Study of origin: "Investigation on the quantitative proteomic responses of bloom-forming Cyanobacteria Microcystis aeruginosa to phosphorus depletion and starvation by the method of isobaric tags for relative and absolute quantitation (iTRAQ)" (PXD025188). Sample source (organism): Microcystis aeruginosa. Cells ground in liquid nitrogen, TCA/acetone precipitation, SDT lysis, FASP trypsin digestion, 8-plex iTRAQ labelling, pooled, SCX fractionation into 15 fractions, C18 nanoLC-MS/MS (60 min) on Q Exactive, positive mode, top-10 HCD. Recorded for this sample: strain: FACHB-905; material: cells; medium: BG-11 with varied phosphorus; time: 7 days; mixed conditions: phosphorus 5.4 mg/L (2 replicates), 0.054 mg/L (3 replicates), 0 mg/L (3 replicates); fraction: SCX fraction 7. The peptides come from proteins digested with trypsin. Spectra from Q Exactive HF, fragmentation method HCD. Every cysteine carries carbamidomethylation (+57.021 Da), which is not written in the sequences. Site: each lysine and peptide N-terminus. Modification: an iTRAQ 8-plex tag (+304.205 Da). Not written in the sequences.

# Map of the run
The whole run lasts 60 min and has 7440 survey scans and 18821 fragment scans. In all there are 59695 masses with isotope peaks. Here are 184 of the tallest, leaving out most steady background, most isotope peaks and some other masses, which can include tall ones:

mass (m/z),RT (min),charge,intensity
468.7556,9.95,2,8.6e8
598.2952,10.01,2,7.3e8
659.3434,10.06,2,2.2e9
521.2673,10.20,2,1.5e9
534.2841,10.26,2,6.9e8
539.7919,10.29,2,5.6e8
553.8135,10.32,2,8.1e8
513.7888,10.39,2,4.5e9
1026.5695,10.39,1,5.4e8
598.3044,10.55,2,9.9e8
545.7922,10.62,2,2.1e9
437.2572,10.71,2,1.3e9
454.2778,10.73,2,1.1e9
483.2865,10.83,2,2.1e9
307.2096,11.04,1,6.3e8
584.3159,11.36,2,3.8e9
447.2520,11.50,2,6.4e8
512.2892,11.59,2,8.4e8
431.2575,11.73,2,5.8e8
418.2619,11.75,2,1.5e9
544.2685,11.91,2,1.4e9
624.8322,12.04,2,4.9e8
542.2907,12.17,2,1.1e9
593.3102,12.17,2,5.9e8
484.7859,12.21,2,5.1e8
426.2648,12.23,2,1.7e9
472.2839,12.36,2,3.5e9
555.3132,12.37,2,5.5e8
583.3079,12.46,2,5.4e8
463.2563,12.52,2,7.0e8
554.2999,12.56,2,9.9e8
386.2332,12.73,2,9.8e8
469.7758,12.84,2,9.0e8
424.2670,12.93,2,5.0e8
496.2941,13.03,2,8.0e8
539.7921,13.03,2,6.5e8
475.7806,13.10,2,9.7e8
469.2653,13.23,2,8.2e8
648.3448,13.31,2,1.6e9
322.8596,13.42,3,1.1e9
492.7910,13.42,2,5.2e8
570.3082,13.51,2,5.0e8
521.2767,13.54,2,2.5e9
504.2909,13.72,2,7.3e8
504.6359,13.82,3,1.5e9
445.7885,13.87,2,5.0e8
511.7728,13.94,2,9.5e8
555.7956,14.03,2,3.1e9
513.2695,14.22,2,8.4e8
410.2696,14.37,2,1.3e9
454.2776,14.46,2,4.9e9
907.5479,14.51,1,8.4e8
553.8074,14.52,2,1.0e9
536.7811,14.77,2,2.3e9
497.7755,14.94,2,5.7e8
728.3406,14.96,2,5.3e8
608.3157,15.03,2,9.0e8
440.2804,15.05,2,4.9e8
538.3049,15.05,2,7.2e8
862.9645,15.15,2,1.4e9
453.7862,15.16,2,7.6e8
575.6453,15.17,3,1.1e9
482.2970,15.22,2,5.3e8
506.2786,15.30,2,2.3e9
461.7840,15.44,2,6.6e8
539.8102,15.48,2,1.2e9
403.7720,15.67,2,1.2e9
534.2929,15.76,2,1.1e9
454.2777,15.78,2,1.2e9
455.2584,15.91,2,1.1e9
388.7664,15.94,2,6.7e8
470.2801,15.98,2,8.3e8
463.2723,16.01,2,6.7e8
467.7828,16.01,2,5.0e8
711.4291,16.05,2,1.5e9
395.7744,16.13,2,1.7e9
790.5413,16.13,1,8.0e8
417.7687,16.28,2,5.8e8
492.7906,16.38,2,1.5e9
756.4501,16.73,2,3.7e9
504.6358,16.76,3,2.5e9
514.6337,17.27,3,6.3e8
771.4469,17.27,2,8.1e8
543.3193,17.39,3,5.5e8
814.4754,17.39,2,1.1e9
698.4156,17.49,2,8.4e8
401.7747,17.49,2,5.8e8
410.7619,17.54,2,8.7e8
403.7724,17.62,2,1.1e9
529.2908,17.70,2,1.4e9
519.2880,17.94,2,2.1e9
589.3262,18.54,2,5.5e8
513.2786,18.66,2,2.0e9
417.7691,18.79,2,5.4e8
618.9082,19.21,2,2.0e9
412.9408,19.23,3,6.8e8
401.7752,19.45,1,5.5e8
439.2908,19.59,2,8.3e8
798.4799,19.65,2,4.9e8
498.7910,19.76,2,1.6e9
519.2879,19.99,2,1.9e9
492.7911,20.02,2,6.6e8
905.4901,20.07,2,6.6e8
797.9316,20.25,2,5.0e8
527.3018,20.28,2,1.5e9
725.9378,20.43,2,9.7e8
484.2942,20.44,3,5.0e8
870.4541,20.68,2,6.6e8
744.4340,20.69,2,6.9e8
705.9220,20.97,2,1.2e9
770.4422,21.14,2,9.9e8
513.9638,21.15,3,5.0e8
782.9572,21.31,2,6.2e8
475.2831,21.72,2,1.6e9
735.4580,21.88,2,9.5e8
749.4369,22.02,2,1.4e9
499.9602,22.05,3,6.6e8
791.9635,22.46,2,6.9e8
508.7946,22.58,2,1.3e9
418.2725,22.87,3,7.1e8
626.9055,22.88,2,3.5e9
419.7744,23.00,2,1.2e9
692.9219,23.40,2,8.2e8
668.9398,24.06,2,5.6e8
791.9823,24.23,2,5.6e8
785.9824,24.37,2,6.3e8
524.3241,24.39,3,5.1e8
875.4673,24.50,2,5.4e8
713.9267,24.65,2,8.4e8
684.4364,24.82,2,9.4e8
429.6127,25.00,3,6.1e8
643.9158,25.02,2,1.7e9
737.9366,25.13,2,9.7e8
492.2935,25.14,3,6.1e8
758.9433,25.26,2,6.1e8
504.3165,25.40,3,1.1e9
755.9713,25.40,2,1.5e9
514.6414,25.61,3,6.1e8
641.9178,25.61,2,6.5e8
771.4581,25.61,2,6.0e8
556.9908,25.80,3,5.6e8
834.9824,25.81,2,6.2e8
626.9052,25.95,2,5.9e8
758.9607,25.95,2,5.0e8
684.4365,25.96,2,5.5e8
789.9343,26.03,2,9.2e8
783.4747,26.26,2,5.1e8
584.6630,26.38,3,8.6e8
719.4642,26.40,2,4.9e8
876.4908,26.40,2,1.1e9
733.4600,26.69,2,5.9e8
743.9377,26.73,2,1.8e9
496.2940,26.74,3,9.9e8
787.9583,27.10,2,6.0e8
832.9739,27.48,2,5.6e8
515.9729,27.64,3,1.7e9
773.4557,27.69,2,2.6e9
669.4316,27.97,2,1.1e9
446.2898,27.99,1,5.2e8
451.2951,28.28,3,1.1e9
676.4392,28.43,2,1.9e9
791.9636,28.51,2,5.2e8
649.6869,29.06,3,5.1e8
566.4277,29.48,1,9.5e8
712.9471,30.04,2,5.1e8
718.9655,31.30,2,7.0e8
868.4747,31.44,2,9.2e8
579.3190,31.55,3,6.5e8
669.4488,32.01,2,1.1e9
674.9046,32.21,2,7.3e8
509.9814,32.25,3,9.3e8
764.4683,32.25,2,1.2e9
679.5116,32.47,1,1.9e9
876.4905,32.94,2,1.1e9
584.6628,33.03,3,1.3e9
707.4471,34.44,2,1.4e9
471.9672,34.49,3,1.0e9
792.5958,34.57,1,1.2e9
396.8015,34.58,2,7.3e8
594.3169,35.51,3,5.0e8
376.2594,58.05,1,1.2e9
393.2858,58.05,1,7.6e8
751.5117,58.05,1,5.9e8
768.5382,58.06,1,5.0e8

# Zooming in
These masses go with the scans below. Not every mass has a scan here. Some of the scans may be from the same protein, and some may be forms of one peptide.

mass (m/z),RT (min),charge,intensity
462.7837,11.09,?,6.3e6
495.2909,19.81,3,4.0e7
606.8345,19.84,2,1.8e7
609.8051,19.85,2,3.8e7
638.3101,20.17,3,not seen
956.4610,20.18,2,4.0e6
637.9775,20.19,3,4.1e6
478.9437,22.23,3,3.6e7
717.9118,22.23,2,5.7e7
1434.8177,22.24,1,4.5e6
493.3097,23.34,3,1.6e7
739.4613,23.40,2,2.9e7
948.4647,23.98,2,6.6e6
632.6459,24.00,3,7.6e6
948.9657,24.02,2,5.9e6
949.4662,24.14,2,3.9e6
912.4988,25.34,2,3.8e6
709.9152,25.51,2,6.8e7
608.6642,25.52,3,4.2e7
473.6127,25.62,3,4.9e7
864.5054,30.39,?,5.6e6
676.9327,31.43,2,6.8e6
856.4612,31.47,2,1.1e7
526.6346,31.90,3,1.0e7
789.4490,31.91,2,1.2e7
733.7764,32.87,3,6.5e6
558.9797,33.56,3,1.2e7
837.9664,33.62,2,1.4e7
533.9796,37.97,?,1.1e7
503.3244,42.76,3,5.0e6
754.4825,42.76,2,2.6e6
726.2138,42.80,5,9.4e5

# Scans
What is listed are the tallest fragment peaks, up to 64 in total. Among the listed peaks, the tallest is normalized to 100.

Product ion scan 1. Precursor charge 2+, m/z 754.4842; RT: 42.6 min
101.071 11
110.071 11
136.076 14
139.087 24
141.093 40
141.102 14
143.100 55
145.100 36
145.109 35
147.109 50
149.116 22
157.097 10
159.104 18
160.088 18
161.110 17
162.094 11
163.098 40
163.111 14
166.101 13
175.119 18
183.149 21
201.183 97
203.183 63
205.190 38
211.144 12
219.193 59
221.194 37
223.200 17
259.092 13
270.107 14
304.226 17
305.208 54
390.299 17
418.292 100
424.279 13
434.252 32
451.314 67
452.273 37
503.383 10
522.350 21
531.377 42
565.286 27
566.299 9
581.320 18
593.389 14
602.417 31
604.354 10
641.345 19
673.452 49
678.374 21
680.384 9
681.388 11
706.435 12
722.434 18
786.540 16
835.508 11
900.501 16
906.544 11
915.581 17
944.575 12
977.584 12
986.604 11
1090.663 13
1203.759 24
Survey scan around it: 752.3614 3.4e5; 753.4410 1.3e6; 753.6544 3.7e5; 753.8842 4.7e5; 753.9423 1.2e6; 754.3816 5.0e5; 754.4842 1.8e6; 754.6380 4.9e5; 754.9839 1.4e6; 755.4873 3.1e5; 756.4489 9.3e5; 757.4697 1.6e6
Leading candidate: LLAAIEAAK - 99%
From: Two-component response regulator (MAE_19750, B0JXH0)
Matched peaks:
cleaved tag 305.208
a1 390.299
b1 418.292
y1 451.314
a2 503.383
y2 522.350
b2 531.377
y3 593.389
b3 602.417
b4 673.452
y4 722.434
b5 786.540
y5 835.508
y6 906.544
b6 915.581
y7 977.584
b7 986.604
y8 1090.663

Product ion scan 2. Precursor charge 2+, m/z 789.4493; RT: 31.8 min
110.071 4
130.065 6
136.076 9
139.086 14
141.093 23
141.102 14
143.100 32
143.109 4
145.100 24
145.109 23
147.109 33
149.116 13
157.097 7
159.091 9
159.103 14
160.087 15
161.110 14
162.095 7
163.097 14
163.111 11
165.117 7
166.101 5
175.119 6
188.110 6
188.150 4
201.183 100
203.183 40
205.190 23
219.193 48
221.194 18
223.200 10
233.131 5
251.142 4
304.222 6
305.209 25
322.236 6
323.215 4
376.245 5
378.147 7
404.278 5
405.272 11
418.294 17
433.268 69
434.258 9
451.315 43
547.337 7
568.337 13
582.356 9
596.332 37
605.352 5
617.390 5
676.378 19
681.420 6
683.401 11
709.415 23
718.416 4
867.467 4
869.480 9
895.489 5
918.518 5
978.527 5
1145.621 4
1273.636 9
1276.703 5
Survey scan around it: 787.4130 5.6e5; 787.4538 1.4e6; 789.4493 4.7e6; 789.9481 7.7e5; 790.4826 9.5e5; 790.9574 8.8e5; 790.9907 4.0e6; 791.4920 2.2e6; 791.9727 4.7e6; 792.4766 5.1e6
Leading candidate: QYIWTMK - 99%
From: Glucose-1-phosphate adenylyltransferase (glgC, B0JJI5)
Matched peaks:
imm Y 136.076
imm W 159.091
cleaved tag 305.209
a1 405.272
b1 433.268
y1 451.315
a2 568.337
y2 582.356
b2 596.332
a3 681.420
y3 683.401
b3 709.415
y4 869.480
b4 895.489
b5-H2O 978.527
y6 1145.621

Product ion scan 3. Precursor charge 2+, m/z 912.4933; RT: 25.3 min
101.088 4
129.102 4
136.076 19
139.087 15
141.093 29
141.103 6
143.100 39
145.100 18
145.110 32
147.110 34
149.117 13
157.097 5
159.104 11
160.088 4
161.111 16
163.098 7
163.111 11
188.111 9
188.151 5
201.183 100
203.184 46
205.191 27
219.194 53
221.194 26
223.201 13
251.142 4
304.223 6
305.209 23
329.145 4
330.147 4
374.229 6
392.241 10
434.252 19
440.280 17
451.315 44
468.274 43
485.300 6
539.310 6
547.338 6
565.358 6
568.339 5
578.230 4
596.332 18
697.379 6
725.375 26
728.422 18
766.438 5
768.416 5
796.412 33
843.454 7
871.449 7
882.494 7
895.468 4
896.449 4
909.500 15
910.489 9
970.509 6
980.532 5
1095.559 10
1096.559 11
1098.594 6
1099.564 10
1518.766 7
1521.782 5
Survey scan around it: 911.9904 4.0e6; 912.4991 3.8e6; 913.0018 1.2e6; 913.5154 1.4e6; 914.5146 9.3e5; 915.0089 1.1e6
Leading candidate: YQEAIADYNK selected as M+1 - 99%
From: Tetratricopeptide repeat protein (MAE_00070, B0JFN5)
Matched peaks:
imm Y 136.076
cleaved tag 305.209
int(QEA) 329.145
a1 440.280
y1 451.315
b1 468.274
y2 565.358
a2 568.339
b2 596.332
a3 697.379
b3 725.375
y3 728.422
a4 768.416
b4 796.412
y4 843.454
b5 909.500
b6 980.532
b7 1095.559
b7 13C 1096.559

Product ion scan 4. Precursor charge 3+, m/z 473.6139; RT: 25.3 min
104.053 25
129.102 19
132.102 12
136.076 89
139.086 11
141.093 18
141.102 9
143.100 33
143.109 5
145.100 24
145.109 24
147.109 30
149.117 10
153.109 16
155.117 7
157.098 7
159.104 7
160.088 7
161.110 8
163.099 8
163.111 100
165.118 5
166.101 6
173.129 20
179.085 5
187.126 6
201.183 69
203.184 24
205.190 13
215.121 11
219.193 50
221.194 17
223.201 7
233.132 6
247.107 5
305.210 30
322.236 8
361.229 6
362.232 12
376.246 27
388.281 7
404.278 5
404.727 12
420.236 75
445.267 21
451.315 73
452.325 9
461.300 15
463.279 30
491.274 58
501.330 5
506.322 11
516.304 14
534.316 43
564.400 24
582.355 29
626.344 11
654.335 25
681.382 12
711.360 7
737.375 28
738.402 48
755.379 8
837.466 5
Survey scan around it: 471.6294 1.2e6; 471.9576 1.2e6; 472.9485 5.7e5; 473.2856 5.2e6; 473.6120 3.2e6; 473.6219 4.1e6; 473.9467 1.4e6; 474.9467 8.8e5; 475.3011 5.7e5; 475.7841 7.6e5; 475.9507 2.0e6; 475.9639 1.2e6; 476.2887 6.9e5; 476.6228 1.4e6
Leading candidate: ASAFGVMK - 99%
From: Glucose-1-phosphate adenylyltransferase (glgC, B0JJI5)
Matched peaks:
imm M 104.053
cleaved tag 305.210
b1 376.246
b2-H2O 445.267
y1 451.315
b2 463.279
a3 506.322
b3-H2O 516.304
b3 534.316
y2 582.355
b4 681.382
b5 738.402
b6 837.466

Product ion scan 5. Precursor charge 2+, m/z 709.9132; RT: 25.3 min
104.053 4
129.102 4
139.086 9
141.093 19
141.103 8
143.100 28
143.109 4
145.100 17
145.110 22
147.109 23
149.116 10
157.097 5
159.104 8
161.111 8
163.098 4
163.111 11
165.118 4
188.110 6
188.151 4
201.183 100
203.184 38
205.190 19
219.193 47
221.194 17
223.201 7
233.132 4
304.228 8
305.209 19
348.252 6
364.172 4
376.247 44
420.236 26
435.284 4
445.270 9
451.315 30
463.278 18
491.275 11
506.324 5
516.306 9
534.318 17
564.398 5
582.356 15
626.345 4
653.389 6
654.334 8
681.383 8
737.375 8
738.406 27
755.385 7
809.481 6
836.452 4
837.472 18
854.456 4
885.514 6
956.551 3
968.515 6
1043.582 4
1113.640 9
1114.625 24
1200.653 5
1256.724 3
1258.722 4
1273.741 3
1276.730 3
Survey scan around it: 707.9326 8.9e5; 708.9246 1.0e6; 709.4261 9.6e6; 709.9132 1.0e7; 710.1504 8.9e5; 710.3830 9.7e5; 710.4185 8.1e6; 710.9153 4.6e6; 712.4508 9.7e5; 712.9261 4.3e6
Same neutral mass as scan 4, in a different charge state and at about the same time. Recurring here: that scan's b1, b2, b3, b4, b5, b6, y1 and y2.
Leading candidate: ASAFGVMK - 99%
From: Glucose-1-phosphate adenylyltransferase (glgC, B0JJI5)
Matched peaks:
imm M 104.053
cleaved tag 305.209
a1 348.252
b1 376.247
a2 435.284
b2-H2O 445.270
y1 451.315
b2 463.278
a3 506.324
b3-H2O 516.306
b3 534.318
y2 582.356
a4 653.389
b4 681.383
b5 738.406
a6 809.481
b6 837.472
y5 885.514
y6 956.551
b7 968.515
y7 1043.582

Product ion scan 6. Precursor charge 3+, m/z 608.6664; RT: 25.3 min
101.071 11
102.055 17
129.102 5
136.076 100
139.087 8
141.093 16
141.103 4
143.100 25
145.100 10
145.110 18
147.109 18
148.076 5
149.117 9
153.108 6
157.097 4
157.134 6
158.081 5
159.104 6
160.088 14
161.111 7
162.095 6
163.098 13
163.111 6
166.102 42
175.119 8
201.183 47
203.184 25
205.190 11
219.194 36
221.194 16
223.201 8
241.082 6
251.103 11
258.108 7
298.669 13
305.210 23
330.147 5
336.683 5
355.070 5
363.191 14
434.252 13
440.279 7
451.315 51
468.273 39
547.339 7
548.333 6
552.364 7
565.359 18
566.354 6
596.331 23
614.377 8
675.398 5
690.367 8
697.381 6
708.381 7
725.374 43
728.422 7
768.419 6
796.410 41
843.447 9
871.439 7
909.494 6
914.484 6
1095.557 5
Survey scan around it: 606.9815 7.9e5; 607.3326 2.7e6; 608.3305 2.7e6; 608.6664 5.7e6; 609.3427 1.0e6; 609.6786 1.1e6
Leading candidate: YQEAIADYNK selected as M+1 - 99%
From: Tetratricopeptide repeat protein (MAE_00070, B0JFN5)
Matched peaks:
imm Q 101.071
imm E 102.055
imm Y 136.076
cleaved tag 305.210
a1 440.279
y1 451.315
b1 468.273
y2-NH3 548.333
y2 565.359
b2 596.331
a3 697.381
b3 725.374
y3 728.422
a4 768.419
b4 796.410
y4 843.447
b5 909.494
y5 914.484
b7 1095.557

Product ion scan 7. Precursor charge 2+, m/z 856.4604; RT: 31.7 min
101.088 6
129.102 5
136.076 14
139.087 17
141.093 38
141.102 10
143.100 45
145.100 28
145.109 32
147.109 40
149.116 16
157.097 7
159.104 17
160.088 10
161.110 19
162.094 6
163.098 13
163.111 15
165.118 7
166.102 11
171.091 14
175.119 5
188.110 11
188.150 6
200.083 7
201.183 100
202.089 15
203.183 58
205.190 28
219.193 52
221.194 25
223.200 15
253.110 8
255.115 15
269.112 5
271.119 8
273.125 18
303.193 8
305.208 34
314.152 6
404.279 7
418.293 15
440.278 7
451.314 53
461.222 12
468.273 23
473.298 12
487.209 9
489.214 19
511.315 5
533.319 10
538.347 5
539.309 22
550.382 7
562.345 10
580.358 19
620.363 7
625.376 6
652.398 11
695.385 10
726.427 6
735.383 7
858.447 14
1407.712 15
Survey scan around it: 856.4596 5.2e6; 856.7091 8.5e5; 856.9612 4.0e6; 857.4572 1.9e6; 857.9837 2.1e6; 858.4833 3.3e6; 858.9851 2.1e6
Leading candidate: PAFSFYDEK - 85%
From: Glucose-1-phosphate adenylyltransferase (glgC, B0JJI5)
Matched peaks:
imm Y 136.076
cleaved tag 305.208
y1 451.314
b2 473.298
y2-H2O 562.345
y2 580.358
b3 620.363
y3 695.385
y4 858.447

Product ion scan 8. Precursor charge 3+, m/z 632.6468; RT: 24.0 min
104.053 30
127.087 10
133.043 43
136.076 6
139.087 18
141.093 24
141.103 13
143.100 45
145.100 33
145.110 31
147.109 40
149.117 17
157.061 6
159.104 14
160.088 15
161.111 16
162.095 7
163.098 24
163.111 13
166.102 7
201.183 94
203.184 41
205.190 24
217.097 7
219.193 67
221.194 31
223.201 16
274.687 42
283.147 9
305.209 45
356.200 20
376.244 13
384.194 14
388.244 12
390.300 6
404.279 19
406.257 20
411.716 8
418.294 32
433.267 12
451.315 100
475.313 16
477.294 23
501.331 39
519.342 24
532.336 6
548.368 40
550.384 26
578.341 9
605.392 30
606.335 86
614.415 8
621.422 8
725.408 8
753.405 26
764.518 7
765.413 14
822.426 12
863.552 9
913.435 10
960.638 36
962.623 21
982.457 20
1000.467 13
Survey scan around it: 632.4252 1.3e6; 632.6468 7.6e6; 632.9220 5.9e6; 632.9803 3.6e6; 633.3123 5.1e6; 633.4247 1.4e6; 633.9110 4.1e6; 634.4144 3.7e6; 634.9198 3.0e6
Leading candidate: TAEFCSMCGPK - 99%
From: Phosphomethylpyrimidine synthase (thiC, B0JSK4)
Matched peaks:
imm M 104.053
imm C(cam) 133.043
y2++ 274.687
cleaved tag 305.209
b1 406.257
y1 451.315
b2 477.294
y2 548.368
a3 578.341
y3 605.392
b3 606.335
a4 725.408
b4 753.405
y4 765.413
b5 913.435
b6-H2O 982.457
b6 1000.467

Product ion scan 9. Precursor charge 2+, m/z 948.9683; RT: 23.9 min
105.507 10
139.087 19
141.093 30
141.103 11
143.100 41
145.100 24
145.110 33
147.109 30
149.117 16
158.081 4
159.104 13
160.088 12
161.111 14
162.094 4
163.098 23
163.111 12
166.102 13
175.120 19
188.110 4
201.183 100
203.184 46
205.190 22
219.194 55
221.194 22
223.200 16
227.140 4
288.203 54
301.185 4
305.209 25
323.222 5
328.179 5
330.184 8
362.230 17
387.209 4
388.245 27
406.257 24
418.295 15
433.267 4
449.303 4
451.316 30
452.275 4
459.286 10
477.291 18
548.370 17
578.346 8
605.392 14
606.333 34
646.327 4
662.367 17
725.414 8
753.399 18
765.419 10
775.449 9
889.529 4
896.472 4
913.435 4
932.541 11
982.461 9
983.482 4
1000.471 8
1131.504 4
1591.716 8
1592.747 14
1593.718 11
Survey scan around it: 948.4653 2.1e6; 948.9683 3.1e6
Leading candidate: TAEFCSMCGPK selected as M+1 - 99%
From: Phosphomethylpyrimidine synthase (thiC, B0JSK4)
Matched peaks:
cleaved tag 305.209
b1 406.257
a2 449.303
y1 451.316
b2-H2O 459.286
b2 477.291
y2 548.370
a3 578.346
y3 605.392
b3 606.333
a4 725.414
b4 753.399
y4 765.419
y5 896.472
b5 913.435
b6-H2O 982.461
y6 983.482
b6 1000.471
b7 1131.504

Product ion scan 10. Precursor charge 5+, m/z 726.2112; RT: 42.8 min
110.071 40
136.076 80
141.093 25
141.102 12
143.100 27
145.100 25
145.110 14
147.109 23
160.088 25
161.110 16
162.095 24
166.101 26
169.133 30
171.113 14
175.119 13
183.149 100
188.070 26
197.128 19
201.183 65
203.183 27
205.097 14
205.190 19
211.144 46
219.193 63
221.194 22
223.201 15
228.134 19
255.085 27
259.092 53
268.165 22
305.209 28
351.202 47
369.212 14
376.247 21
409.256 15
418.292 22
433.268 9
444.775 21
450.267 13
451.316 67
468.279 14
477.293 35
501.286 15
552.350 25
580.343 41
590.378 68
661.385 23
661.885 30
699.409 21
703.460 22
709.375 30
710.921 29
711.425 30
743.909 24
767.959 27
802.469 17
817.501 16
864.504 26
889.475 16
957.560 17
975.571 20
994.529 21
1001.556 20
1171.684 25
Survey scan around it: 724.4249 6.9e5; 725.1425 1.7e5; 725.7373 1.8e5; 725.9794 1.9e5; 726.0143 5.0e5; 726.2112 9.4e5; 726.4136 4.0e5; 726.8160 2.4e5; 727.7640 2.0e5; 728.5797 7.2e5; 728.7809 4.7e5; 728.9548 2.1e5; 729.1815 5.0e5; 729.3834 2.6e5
Leading candidate: TAIINASPVPIGTVPIYQAVESVHGNIEK selected as M+1 - 90%
From: Phosphomethylpyrimidine synthase (thiC, B0JSK4)
Matched peaks:
imm H 110.071
imm Y 136.076
int(PIG) 268.165
cleaved tag 305.209
int(PIGT) 369.212
y1 451.316
int(PIGTV) 468.279
b2 477.293
y6++ 501.286
b3 590.378
b4 703.460
y11++ 743.909
b5 817.501
y5 864.504
y13++ 889.475
b7-H2O 957.560
b7 975.571
y15++ 994.529
y6 1001.556
b9 1171.684

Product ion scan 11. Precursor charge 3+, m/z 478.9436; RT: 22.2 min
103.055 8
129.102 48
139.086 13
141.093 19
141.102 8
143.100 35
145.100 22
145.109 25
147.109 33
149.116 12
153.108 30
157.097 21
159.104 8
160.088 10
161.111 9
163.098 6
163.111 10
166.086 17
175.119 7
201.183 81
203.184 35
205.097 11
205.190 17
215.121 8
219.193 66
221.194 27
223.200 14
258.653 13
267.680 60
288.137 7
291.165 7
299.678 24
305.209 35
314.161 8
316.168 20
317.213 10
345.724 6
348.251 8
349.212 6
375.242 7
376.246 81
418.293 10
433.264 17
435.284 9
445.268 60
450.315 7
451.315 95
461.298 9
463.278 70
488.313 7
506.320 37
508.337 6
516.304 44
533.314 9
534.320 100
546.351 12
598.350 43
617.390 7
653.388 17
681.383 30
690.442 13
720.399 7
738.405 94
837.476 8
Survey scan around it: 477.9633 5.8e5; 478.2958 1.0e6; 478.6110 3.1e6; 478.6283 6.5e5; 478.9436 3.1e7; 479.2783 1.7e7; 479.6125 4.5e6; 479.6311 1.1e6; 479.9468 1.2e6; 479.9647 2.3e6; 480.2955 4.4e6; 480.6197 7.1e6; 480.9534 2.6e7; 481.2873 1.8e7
Against scan 4, this peptide measures about 15.99 Da heavier. Shared peaks include scan 4's b1, b2, b3, b4, b5, b6 and y1. Moved by the same mass: that scan's y2 to 598.350.
Leading candidate: ASAFGVM(ox)K - 99%
From: Glucose-1-phosphate adenylyltransferase (glgC, B0JJI5)
Matched peaks:
int(GV-CO) 129.102
int(GV) 157.097
int(FG) 205.097
y2-CH4SO++ 267.680
y2-NH3++ 291.165
y2++ 299.678
cleaved tag 305.209
y3-CH4SO++ 317.213
a1 348.251
y3++ 349.212
b1 376.246
a2 435.284
b2-H2O 445.268
y1 451.315
b2 463.278
a3 506.320
b3-H2O 516.304
b3 534.320
y2 598.350
a4 653.388
b4 681.383
y4-CH4SO 690.442
b5-H2O 720.399
b5 738.405
b6 837.476

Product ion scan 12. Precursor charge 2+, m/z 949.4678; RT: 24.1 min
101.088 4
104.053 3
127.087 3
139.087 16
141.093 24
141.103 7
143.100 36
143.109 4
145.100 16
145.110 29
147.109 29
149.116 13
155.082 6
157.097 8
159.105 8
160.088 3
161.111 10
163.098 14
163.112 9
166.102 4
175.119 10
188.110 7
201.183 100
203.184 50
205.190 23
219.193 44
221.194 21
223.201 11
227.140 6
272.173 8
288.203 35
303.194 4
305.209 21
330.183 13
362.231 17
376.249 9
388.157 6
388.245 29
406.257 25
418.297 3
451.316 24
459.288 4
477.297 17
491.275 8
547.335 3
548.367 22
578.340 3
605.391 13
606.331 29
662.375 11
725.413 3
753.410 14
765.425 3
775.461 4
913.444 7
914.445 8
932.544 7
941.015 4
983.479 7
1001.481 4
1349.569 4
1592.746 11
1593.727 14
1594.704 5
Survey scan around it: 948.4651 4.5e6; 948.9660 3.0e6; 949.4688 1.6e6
Leading candidate: TAEFCSMCGPK selected as M+2 - 99%
From: Phosphomethylpyrimidine synthase (thiC, B0JSK4)
Matched peaks:
imm M 104.053
cleaved tag 305.209
b1 406.257
y1 451.316
b2-H2O 459.288
b2 477.297
y2 548.367
a3 578.340
y3 605.391
b3 606.331
a4 725.413
b4 753.410
y4 765.425
b5 913.444
b5 13C 914.445
y6 983.479

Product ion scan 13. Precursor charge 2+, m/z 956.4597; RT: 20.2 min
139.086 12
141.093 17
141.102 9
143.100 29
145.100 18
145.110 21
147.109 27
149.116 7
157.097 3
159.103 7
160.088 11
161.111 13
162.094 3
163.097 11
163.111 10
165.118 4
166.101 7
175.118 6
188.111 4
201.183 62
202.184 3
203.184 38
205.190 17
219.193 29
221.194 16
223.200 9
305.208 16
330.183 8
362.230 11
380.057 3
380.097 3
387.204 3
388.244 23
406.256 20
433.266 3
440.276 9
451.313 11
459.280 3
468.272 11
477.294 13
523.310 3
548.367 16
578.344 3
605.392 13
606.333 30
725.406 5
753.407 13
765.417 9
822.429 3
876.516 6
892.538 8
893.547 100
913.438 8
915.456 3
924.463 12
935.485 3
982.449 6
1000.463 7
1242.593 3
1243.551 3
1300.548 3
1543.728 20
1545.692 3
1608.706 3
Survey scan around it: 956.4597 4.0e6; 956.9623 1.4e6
Against scan 8, this peptide measures about 15.99 Da heavier. Recurring here: that scan's b3, b4, b5, b6, y1, y2, y3 and y4.
Leading candidate: TAEFCSM(ox)CGPK - 99%
From: Phosphomethylpyrimidine synthase (thiC, B0JSK4)
Matched peaks:
cleaved tag 305.208
b1 406.256
y1 451.313
b2-H2O 459.280
b2 477.294
y2 548.367
a3 578.344
y3 605.392
b3 606.333
a4 725.406
b4 753.407
y4 765.417
b5 913.438
prec-CH4SO++ 924.463
y6-CH4SO 935.485
b6-H2O 982.449
b6 1000.463
b9-CH4SO 1300.548

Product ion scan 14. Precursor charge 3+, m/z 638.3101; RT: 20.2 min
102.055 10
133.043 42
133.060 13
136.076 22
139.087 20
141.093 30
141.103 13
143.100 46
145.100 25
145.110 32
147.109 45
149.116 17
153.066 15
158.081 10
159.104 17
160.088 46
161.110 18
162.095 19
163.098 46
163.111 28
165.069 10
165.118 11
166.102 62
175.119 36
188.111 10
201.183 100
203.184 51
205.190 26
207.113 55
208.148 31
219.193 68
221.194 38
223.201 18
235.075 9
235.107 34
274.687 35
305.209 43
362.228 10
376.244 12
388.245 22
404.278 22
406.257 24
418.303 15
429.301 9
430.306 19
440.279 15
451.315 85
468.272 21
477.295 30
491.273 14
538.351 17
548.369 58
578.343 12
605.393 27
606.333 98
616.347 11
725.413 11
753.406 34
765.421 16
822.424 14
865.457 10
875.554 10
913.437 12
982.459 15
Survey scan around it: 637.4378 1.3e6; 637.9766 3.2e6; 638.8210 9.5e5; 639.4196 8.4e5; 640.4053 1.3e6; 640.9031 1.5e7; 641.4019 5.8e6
Leading candidate: TAEFCSM(ox)CGPK selected as M+1 - 99%
From: Phosphomethylpyrimidine synthase (thiC, B0JSK4)
Matched peaks:
imm E 102.055
imm C(cam) 133.043
y2++ 274.687
cleaved tag 305.209
b1 406.257
y1 451.315
b2 477.295
y2 548.369
a3 578.343
y3 605.393
b3 606.333
a4 725.413
b4 753.406
y4 765.421
b5 913.437
b6-H2O 982.459

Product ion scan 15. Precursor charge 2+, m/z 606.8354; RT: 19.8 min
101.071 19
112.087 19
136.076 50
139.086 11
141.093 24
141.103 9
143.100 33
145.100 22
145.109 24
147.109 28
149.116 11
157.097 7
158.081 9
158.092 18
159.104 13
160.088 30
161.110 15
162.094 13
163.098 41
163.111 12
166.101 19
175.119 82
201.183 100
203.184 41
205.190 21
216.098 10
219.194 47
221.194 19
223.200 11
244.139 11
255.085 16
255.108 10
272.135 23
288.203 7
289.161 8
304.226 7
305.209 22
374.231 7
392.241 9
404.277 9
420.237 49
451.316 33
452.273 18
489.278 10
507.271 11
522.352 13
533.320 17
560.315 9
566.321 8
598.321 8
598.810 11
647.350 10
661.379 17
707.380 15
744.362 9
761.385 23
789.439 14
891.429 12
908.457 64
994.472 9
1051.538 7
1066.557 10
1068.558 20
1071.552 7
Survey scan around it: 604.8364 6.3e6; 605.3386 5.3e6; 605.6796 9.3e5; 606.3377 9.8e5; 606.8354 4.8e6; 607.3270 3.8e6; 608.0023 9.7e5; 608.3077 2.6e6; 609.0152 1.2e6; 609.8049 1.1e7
Leading candidate: FNSASLNR - 99%
From: Glucose-1-phosphate adenylyltransferase (glgC, B0JJI5)
Matched peaks:
imm R-NH3 112.087
y1-NH3 158.092
y1 175.119
y2-NH3 272.135
y2 289.161
cleaved tag 305.209
b1 452.273
y4 489.278
y5 560.315
b2 566.321
prec-NH3++ 598.321
y6 647.350
y7-NH3 744.362
y7 761.385

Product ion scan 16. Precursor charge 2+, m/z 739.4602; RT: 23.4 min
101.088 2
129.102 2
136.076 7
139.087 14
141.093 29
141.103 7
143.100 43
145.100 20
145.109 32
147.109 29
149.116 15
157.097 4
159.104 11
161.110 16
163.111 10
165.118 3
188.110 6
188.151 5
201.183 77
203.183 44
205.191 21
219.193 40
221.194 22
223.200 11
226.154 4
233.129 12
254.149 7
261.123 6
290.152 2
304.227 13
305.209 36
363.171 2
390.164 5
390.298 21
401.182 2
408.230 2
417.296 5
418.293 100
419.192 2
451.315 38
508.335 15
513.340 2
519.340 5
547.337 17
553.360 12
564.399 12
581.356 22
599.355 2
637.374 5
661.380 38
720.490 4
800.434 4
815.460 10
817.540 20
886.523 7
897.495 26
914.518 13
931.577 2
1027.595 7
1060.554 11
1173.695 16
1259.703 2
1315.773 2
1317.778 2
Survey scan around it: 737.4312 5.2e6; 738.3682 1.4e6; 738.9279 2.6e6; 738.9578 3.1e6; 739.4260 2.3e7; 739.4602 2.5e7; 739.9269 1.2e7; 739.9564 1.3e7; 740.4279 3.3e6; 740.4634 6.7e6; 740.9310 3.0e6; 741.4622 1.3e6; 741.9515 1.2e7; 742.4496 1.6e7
Leading candidate: LENPGVIK - 99%
From: Mannose-6-phosphate isomerase type II C-terminal domain-containing protein (MAE_49020, B0JVY1)
Matched peaks:
int(PGV) 254.149
cleaved tag 305.209
a1 390.298
b1 418.293
y1 451.315
a2 519.340
b2 547.337
y2 564.399
b3 661.380
y4 720.490
b5 815.460
y5 817.540
a6 886.523
b6-NH3 897.495
b6 914.518
y6 931.577
b7 1027.595

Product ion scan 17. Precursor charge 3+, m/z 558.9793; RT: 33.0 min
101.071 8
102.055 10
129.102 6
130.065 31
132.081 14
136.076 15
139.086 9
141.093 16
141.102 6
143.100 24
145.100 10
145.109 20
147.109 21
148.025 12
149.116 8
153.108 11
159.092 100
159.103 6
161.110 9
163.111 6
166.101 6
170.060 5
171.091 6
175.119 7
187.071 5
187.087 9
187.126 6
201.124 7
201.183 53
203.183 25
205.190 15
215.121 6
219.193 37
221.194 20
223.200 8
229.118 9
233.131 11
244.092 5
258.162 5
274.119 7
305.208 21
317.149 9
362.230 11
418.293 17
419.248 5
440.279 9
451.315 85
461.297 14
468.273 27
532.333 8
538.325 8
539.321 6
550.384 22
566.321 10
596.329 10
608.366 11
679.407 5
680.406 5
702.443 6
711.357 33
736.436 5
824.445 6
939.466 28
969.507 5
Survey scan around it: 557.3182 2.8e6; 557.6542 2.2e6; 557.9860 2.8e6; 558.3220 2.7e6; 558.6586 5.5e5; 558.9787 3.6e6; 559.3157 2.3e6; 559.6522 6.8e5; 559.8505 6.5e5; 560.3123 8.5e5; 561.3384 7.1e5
Leading candidate: YQDLDWVK - 99%
From: Tetratricopeptide repeat protein (MAE_00070, B0JFN5)
Matched peaks:
imm Q 101.071
imm Y 136.076
imm W 159.092
cleaved tag 305.208
a1 440.279
y1 451.315
b1 468.273
y2 550.384
b2 596.329
b3 711.357
b4 824.445
b5 939.466

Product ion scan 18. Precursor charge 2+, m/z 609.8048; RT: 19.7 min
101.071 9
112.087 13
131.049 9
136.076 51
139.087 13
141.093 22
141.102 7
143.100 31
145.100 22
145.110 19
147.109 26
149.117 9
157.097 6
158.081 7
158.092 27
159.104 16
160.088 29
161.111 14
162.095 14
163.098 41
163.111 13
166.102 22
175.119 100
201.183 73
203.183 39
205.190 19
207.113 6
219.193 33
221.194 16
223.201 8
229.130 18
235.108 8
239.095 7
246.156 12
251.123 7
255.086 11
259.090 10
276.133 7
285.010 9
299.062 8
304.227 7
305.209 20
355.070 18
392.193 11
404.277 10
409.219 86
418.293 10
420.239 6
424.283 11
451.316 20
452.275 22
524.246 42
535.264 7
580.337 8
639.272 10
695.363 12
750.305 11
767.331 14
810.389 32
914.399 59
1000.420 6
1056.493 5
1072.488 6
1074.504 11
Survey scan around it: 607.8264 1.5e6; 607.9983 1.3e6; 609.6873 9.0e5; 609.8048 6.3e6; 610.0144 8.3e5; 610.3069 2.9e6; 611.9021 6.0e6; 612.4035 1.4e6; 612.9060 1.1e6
Leading candidate: FQDDYAR - 99%
From: Mannose-6-phosphate isomerase type II C-terminal domain-containing protein (MAE_49020, B0JVY1)
Matched peaks:
imm Q 101.071
imm R-NH3 112.087
imm Y 136.076
y1-NH3 158.092
y1 175.119
y2-NH3 229.130
y2 246.156
y3-NH3 392.193
y3 409.219
a1 424.283
b1 452.275
y4 524.246
b2 580.337
y5 639.272
b3 695.363
y6-NH3 750.305
y6 767.331
b4 810.389

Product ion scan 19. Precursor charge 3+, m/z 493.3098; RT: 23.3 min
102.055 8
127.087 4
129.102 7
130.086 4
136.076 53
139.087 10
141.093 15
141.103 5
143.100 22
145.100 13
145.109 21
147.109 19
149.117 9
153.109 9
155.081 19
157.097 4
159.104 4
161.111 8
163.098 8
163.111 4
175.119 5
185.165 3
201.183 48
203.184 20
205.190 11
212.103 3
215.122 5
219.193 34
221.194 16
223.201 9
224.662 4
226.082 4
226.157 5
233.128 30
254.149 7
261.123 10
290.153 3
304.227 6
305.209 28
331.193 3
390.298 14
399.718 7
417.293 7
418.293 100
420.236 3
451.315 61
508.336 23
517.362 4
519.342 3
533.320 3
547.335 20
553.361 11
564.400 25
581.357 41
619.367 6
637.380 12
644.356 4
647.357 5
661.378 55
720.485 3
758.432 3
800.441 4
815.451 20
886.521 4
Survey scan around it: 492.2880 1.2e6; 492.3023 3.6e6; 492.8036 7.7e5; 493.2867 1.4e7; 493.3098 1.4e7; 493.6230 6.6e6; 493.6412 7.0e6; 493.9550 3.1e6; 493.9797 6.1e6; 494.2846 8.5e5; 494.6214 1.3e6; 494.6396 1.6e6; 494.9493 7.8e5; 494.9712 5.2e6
The same neutral mass as scan 16, in a different charge state and at about the same time. The peaks in common include that scan's b1, b2, b3, b5, y1, y2 and y4.
Leading candidate: LENPGVIK - 99%
From: Mannose-6-phosphate isomerase type II C-terminal domain-containing protein (MAE_49020, B0JVY1)
Matched peaks:
imm E 102.055
int(PGV) 254.149
cleaved tag 305.209
a1 390.298
b1 418.293
y1 451.315
a2 519.342
b2 547.335
y2 564.400
b3-NH3 644.356
b3 661.378
y4 720.485
b4 758.432
b5 815.451

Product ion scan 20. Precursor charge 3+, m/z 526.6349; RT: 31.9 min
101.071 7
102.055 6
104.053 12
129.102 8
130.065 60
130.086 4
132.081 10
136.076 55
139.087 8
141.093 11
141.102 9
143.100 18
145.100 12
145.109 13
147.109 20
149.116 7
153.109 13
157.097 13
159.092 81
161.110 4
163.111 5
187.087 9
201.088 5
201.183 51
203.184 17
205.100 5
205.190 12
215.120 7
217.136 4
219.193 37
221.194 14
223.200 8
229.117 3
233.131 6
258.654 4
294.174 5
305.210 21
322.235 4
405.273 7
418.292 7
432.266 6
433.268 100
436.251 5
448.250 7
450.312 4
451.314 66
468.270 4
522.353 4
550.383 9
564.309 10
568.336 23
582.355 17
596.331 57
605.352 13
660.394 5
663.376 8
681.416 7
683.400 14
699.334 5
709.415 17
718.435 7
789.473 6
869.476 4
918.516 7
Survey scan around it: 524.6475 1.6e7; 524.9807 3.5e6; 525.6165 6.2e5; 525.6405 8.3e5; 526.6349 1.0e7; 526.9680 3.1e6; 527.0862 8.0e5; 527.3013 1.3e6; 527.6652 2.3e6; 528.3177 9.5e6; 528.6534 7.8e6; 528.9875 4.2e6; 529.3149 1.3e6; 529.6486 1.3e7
Same neutral mass as scan 2, at another charge and at about the same time. The peaks in common include that scan's b1, b2, b3, y1, y2, y3 and y4.
Leading candidate: QYIWTMK - 99%
From: Glucose-1-phosphate adenylyltransferase (glgC, B0JJI5)
Matched peaks:
imm Q 101.071
imm M 104.053
imm Y 136.076
imm W 159.092
cleaved tag 305.210
a1 405.273
b1 433.268
y1 451.314
y6-H2O++ 564.309
a2 568.336
y2 582.355
b2 596.331
a3 681.416
y3 683.400
b3 709.415
y4 869.476

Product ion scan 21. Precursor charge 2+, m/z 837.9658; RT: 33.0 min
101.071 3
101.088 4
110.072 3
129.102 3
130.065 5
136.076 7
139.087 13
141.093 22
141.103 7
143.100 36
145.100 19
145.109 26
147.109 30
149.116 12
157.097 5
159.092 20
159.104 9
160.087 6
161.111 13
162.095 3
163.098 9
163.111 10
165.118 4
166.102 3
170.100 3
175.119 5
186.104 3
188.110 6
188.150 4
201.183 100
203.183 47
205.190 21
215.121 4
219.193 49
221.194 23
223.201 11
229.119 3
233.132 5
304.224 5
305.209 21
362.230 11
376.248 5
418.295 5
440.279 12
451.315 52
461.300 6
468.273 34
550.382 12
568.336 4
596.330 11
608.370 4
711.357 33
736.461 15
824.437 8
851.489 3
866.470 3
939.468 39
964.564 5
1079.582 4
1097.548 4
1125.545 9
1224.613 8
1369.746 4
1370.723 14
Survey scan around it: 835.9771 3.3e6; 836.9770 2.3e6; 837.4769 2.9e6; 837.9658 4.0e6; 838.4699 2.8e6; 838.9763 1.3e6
The same neutral mass as scan 17, in a different charge state and at about the same time. The peaks in common include that scan's b1, b2, b3, b4, b5, y1 and y2.
Leading candidate: YQDLDWVK - 99%
From: Tetratricopeptide repeat protein (MAE_00070, B0JFN5)
Matched peaks:
imm Q 101.071
imm Y 136.076
imm W 159.092
cleaved tag 305.209
a1 440.279
y1 451.315
b1 468.273
y2 550.382
a2 568.336
b2 596.330
b3 711.357
y3 736.461
b4 824.437
y4 851.489
b5 939.468
y5 964.564
a6 1097.548
b6 1125.545
b7 1224.613

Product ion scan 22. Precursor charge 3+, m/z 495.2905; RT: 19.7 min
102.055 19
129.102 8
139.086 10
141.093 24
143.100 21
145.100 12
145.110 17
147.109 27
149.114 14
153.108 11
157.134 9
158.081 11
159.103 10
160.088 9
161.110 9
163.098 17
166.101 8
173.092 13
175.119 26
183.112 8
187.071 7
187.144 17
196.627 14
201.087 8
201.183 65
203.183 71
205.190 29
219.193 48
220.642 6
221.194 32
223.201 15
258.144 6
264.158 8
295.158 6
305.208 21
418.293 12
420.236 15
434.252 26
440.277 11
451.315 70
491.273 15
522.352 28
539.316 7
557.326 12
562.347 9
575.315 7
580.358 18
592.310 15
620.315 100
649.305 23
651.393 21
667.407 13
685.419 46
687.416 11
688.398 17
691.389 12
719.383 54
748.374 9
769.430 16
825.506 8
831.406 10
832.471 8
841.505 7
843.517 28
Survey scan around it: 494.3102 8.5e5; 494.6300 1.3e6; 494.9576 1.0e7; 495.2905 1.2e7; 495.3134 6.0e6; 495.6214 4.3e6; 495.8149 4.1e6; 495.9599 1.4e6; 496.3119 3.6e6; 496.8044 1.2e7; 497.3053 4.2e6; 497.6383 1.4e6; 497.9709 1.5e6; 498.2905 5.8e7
Leading candidate: EGEVIAEK selected as M+1 - 99%
From: Tetratricopeptide repeat protein (MAE_00070, B0JFN5)
Matched peaks:
imm E 102.055
cleaved tag 305.208
b1 434.252
y1 451.315
b2 491.273
y2-H2O 562.347
y2 580.358
b3 620.315
y3 651.393
a4 691.389
b4 719.383
b5 832.471

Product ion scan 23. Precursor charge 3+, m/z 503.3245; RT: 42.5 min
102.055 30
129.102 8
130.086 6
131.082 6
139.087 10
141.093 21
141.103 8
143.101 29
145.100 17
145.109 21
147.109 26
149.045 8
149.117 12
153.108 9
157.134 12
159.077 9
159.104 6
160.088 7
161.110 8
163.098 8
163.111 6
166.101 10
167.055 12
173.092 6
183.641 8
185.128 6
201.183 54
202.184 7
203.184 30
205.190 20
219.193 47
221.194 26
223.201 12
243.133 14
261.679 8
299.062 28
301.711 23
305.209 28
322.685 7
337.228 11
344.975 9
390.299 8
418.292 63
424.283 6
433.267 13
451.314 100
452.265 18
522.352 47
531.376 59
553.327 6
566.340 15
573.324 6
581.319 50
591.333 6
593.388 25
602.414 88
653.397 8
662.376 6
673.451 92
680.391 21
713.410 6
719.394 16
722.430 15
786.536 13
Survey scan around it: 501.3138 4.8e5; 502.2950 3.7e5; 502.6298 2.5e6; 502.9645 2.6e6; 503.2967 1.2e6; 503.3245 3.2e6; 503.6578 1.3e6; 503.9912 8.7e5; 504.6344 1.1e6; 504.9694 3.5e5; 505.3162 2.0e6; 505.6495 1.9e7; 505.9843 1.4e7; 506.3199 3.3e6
Same neutral mass as scan 1, in a different charge state and at about the same time. The peaks in common include that scan's b2, b3, b4, b5, y1, y2, y3 and y4.
Leading candidate: LLAAIEAAK - 99%
From: Two-component response regulator (MAE_19750, B0JXH0)
Matched peaks:
imm E 102.055
y2++ 261.679
cleaved tag 305.209
a1 390.299
b1 418.292
y1 451.314
y2 522.352
b2 531.376
y3 593.388
b3 602.414
b4 673.451
y4 722.430
b5 786.536

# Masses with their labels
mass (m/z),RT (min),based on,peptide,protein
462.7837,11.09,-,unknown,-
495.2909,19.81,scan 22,EGEVIAEK selected as M+1,Tetratricopeptide repeat protein (B0JFN5)
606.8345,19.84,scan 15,FNSASLNR,glgC
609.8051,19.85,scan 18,FQDDYAR,Mannose-6-phosphate isomerase type II C-terminal domain-containing protein (B0JVY1)
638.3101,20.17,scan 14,TAEFCSM(ox)CGPK selected as M+1,thiC
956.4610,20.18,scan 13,TAEFCSM(ox)CGPK,thiC
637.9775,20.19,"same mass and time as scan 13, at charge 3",TAEFCSM(ox)CGPK,thiC
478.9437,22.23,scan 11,ASAFGVM(ox)K,glgC
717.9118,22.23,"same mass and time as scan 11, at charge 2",ASAFGVM(ox)K,glgC
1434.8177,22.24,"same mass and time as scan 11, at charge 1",ASAFGVM(ox)K,glgC
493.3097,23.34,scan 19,LENPGVIK,Mannose-6-phosphate isomerase type II C-terminal domain-containing protein (B0JVY1)
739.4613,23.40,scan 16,LENPGVIK,Mannose-6-phosphate isomerase type II C-terminal domain-containing protein (B0JVY1)
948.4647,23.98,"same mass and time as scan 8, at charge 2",TAEFCSMCGPK,thiC
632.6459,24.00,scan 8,TAEFCSMCGPK,thiC
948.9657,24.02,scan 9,TAEFCSMCGPK selected as M+1,thiC
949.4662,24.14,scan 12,TAEFCSMCGPK selected as M+2,thiC
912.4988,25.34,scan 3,YQEAIADYNK selected as M+1,Tetratricopeptide repeat protein (B0JFN5)
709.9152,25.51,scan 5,ASAFGVMK,glgC
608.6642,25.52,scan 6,YQEAIADYNK selected as M+1,Tetratricopeptide repeat protein (B0JFN5)
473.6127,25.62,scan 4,ASAFGVMK,glgC
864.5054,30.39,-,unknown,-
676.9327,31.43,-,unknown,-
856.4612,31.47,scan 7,PAFSFYDEK,glgC
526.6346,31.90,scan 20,QYIWTMK,glgC
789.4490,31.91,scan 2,QYIWTMK,glgC
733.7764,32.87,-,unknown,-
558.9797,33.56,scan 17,YQDLDWVK,Tetratricopeptide repeat protein (B0JFN5)
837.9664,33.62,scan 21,YQDLDWVK,Tetratricopeptide repeat protein (B0JFN5)
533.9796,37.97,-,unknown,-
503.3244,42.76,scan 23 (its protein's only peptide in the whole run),LLAAIEAAK,Two-component response regulator (B0JXH0) (rests on one peptide)
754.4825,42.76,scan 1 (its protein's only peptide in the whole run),LLAAIEAAK,Two-component response regulator (B0JXH0) (rests on one peptide)
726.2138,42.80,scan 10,TAIINASPVPIGTVPIYQAVESVHGNIEK selected as M+1,thiC

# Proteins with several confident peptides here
- Scans 2, 4, 5, 7, 11, 15 and 20: 4 peptides of Glucose-1-phosphate adenylyltransferase (glgC, B0JJI5). These scans cover residues 59-66, 106-112, 158-165 and 278-286 of its 429 residues.
- Scans 3, 6, 17, 21 and 22: 3 peptides of Tetratricopeptide repeat protein (MAE_00070, B0JFN5). These scans cover residues 35-42, 120-129 and 239-246 of its 266 residues.
- Scans 8, 9, 10, 12, 13 and 14: 2 peptides of Phosphomethylpyrimidine synthase (thiC, B0JSK4). These scans cover residues 123-151 and 419-429 of its 460 residues.
- Scans 16, 18 and 19: 2 peptides of Mannose-6-phosphate isomerase type II C-terminal domain-containing protein (MAE_49020, B0JVY1). These scans cover residues 97-104 and 124-130 of its 133 residues.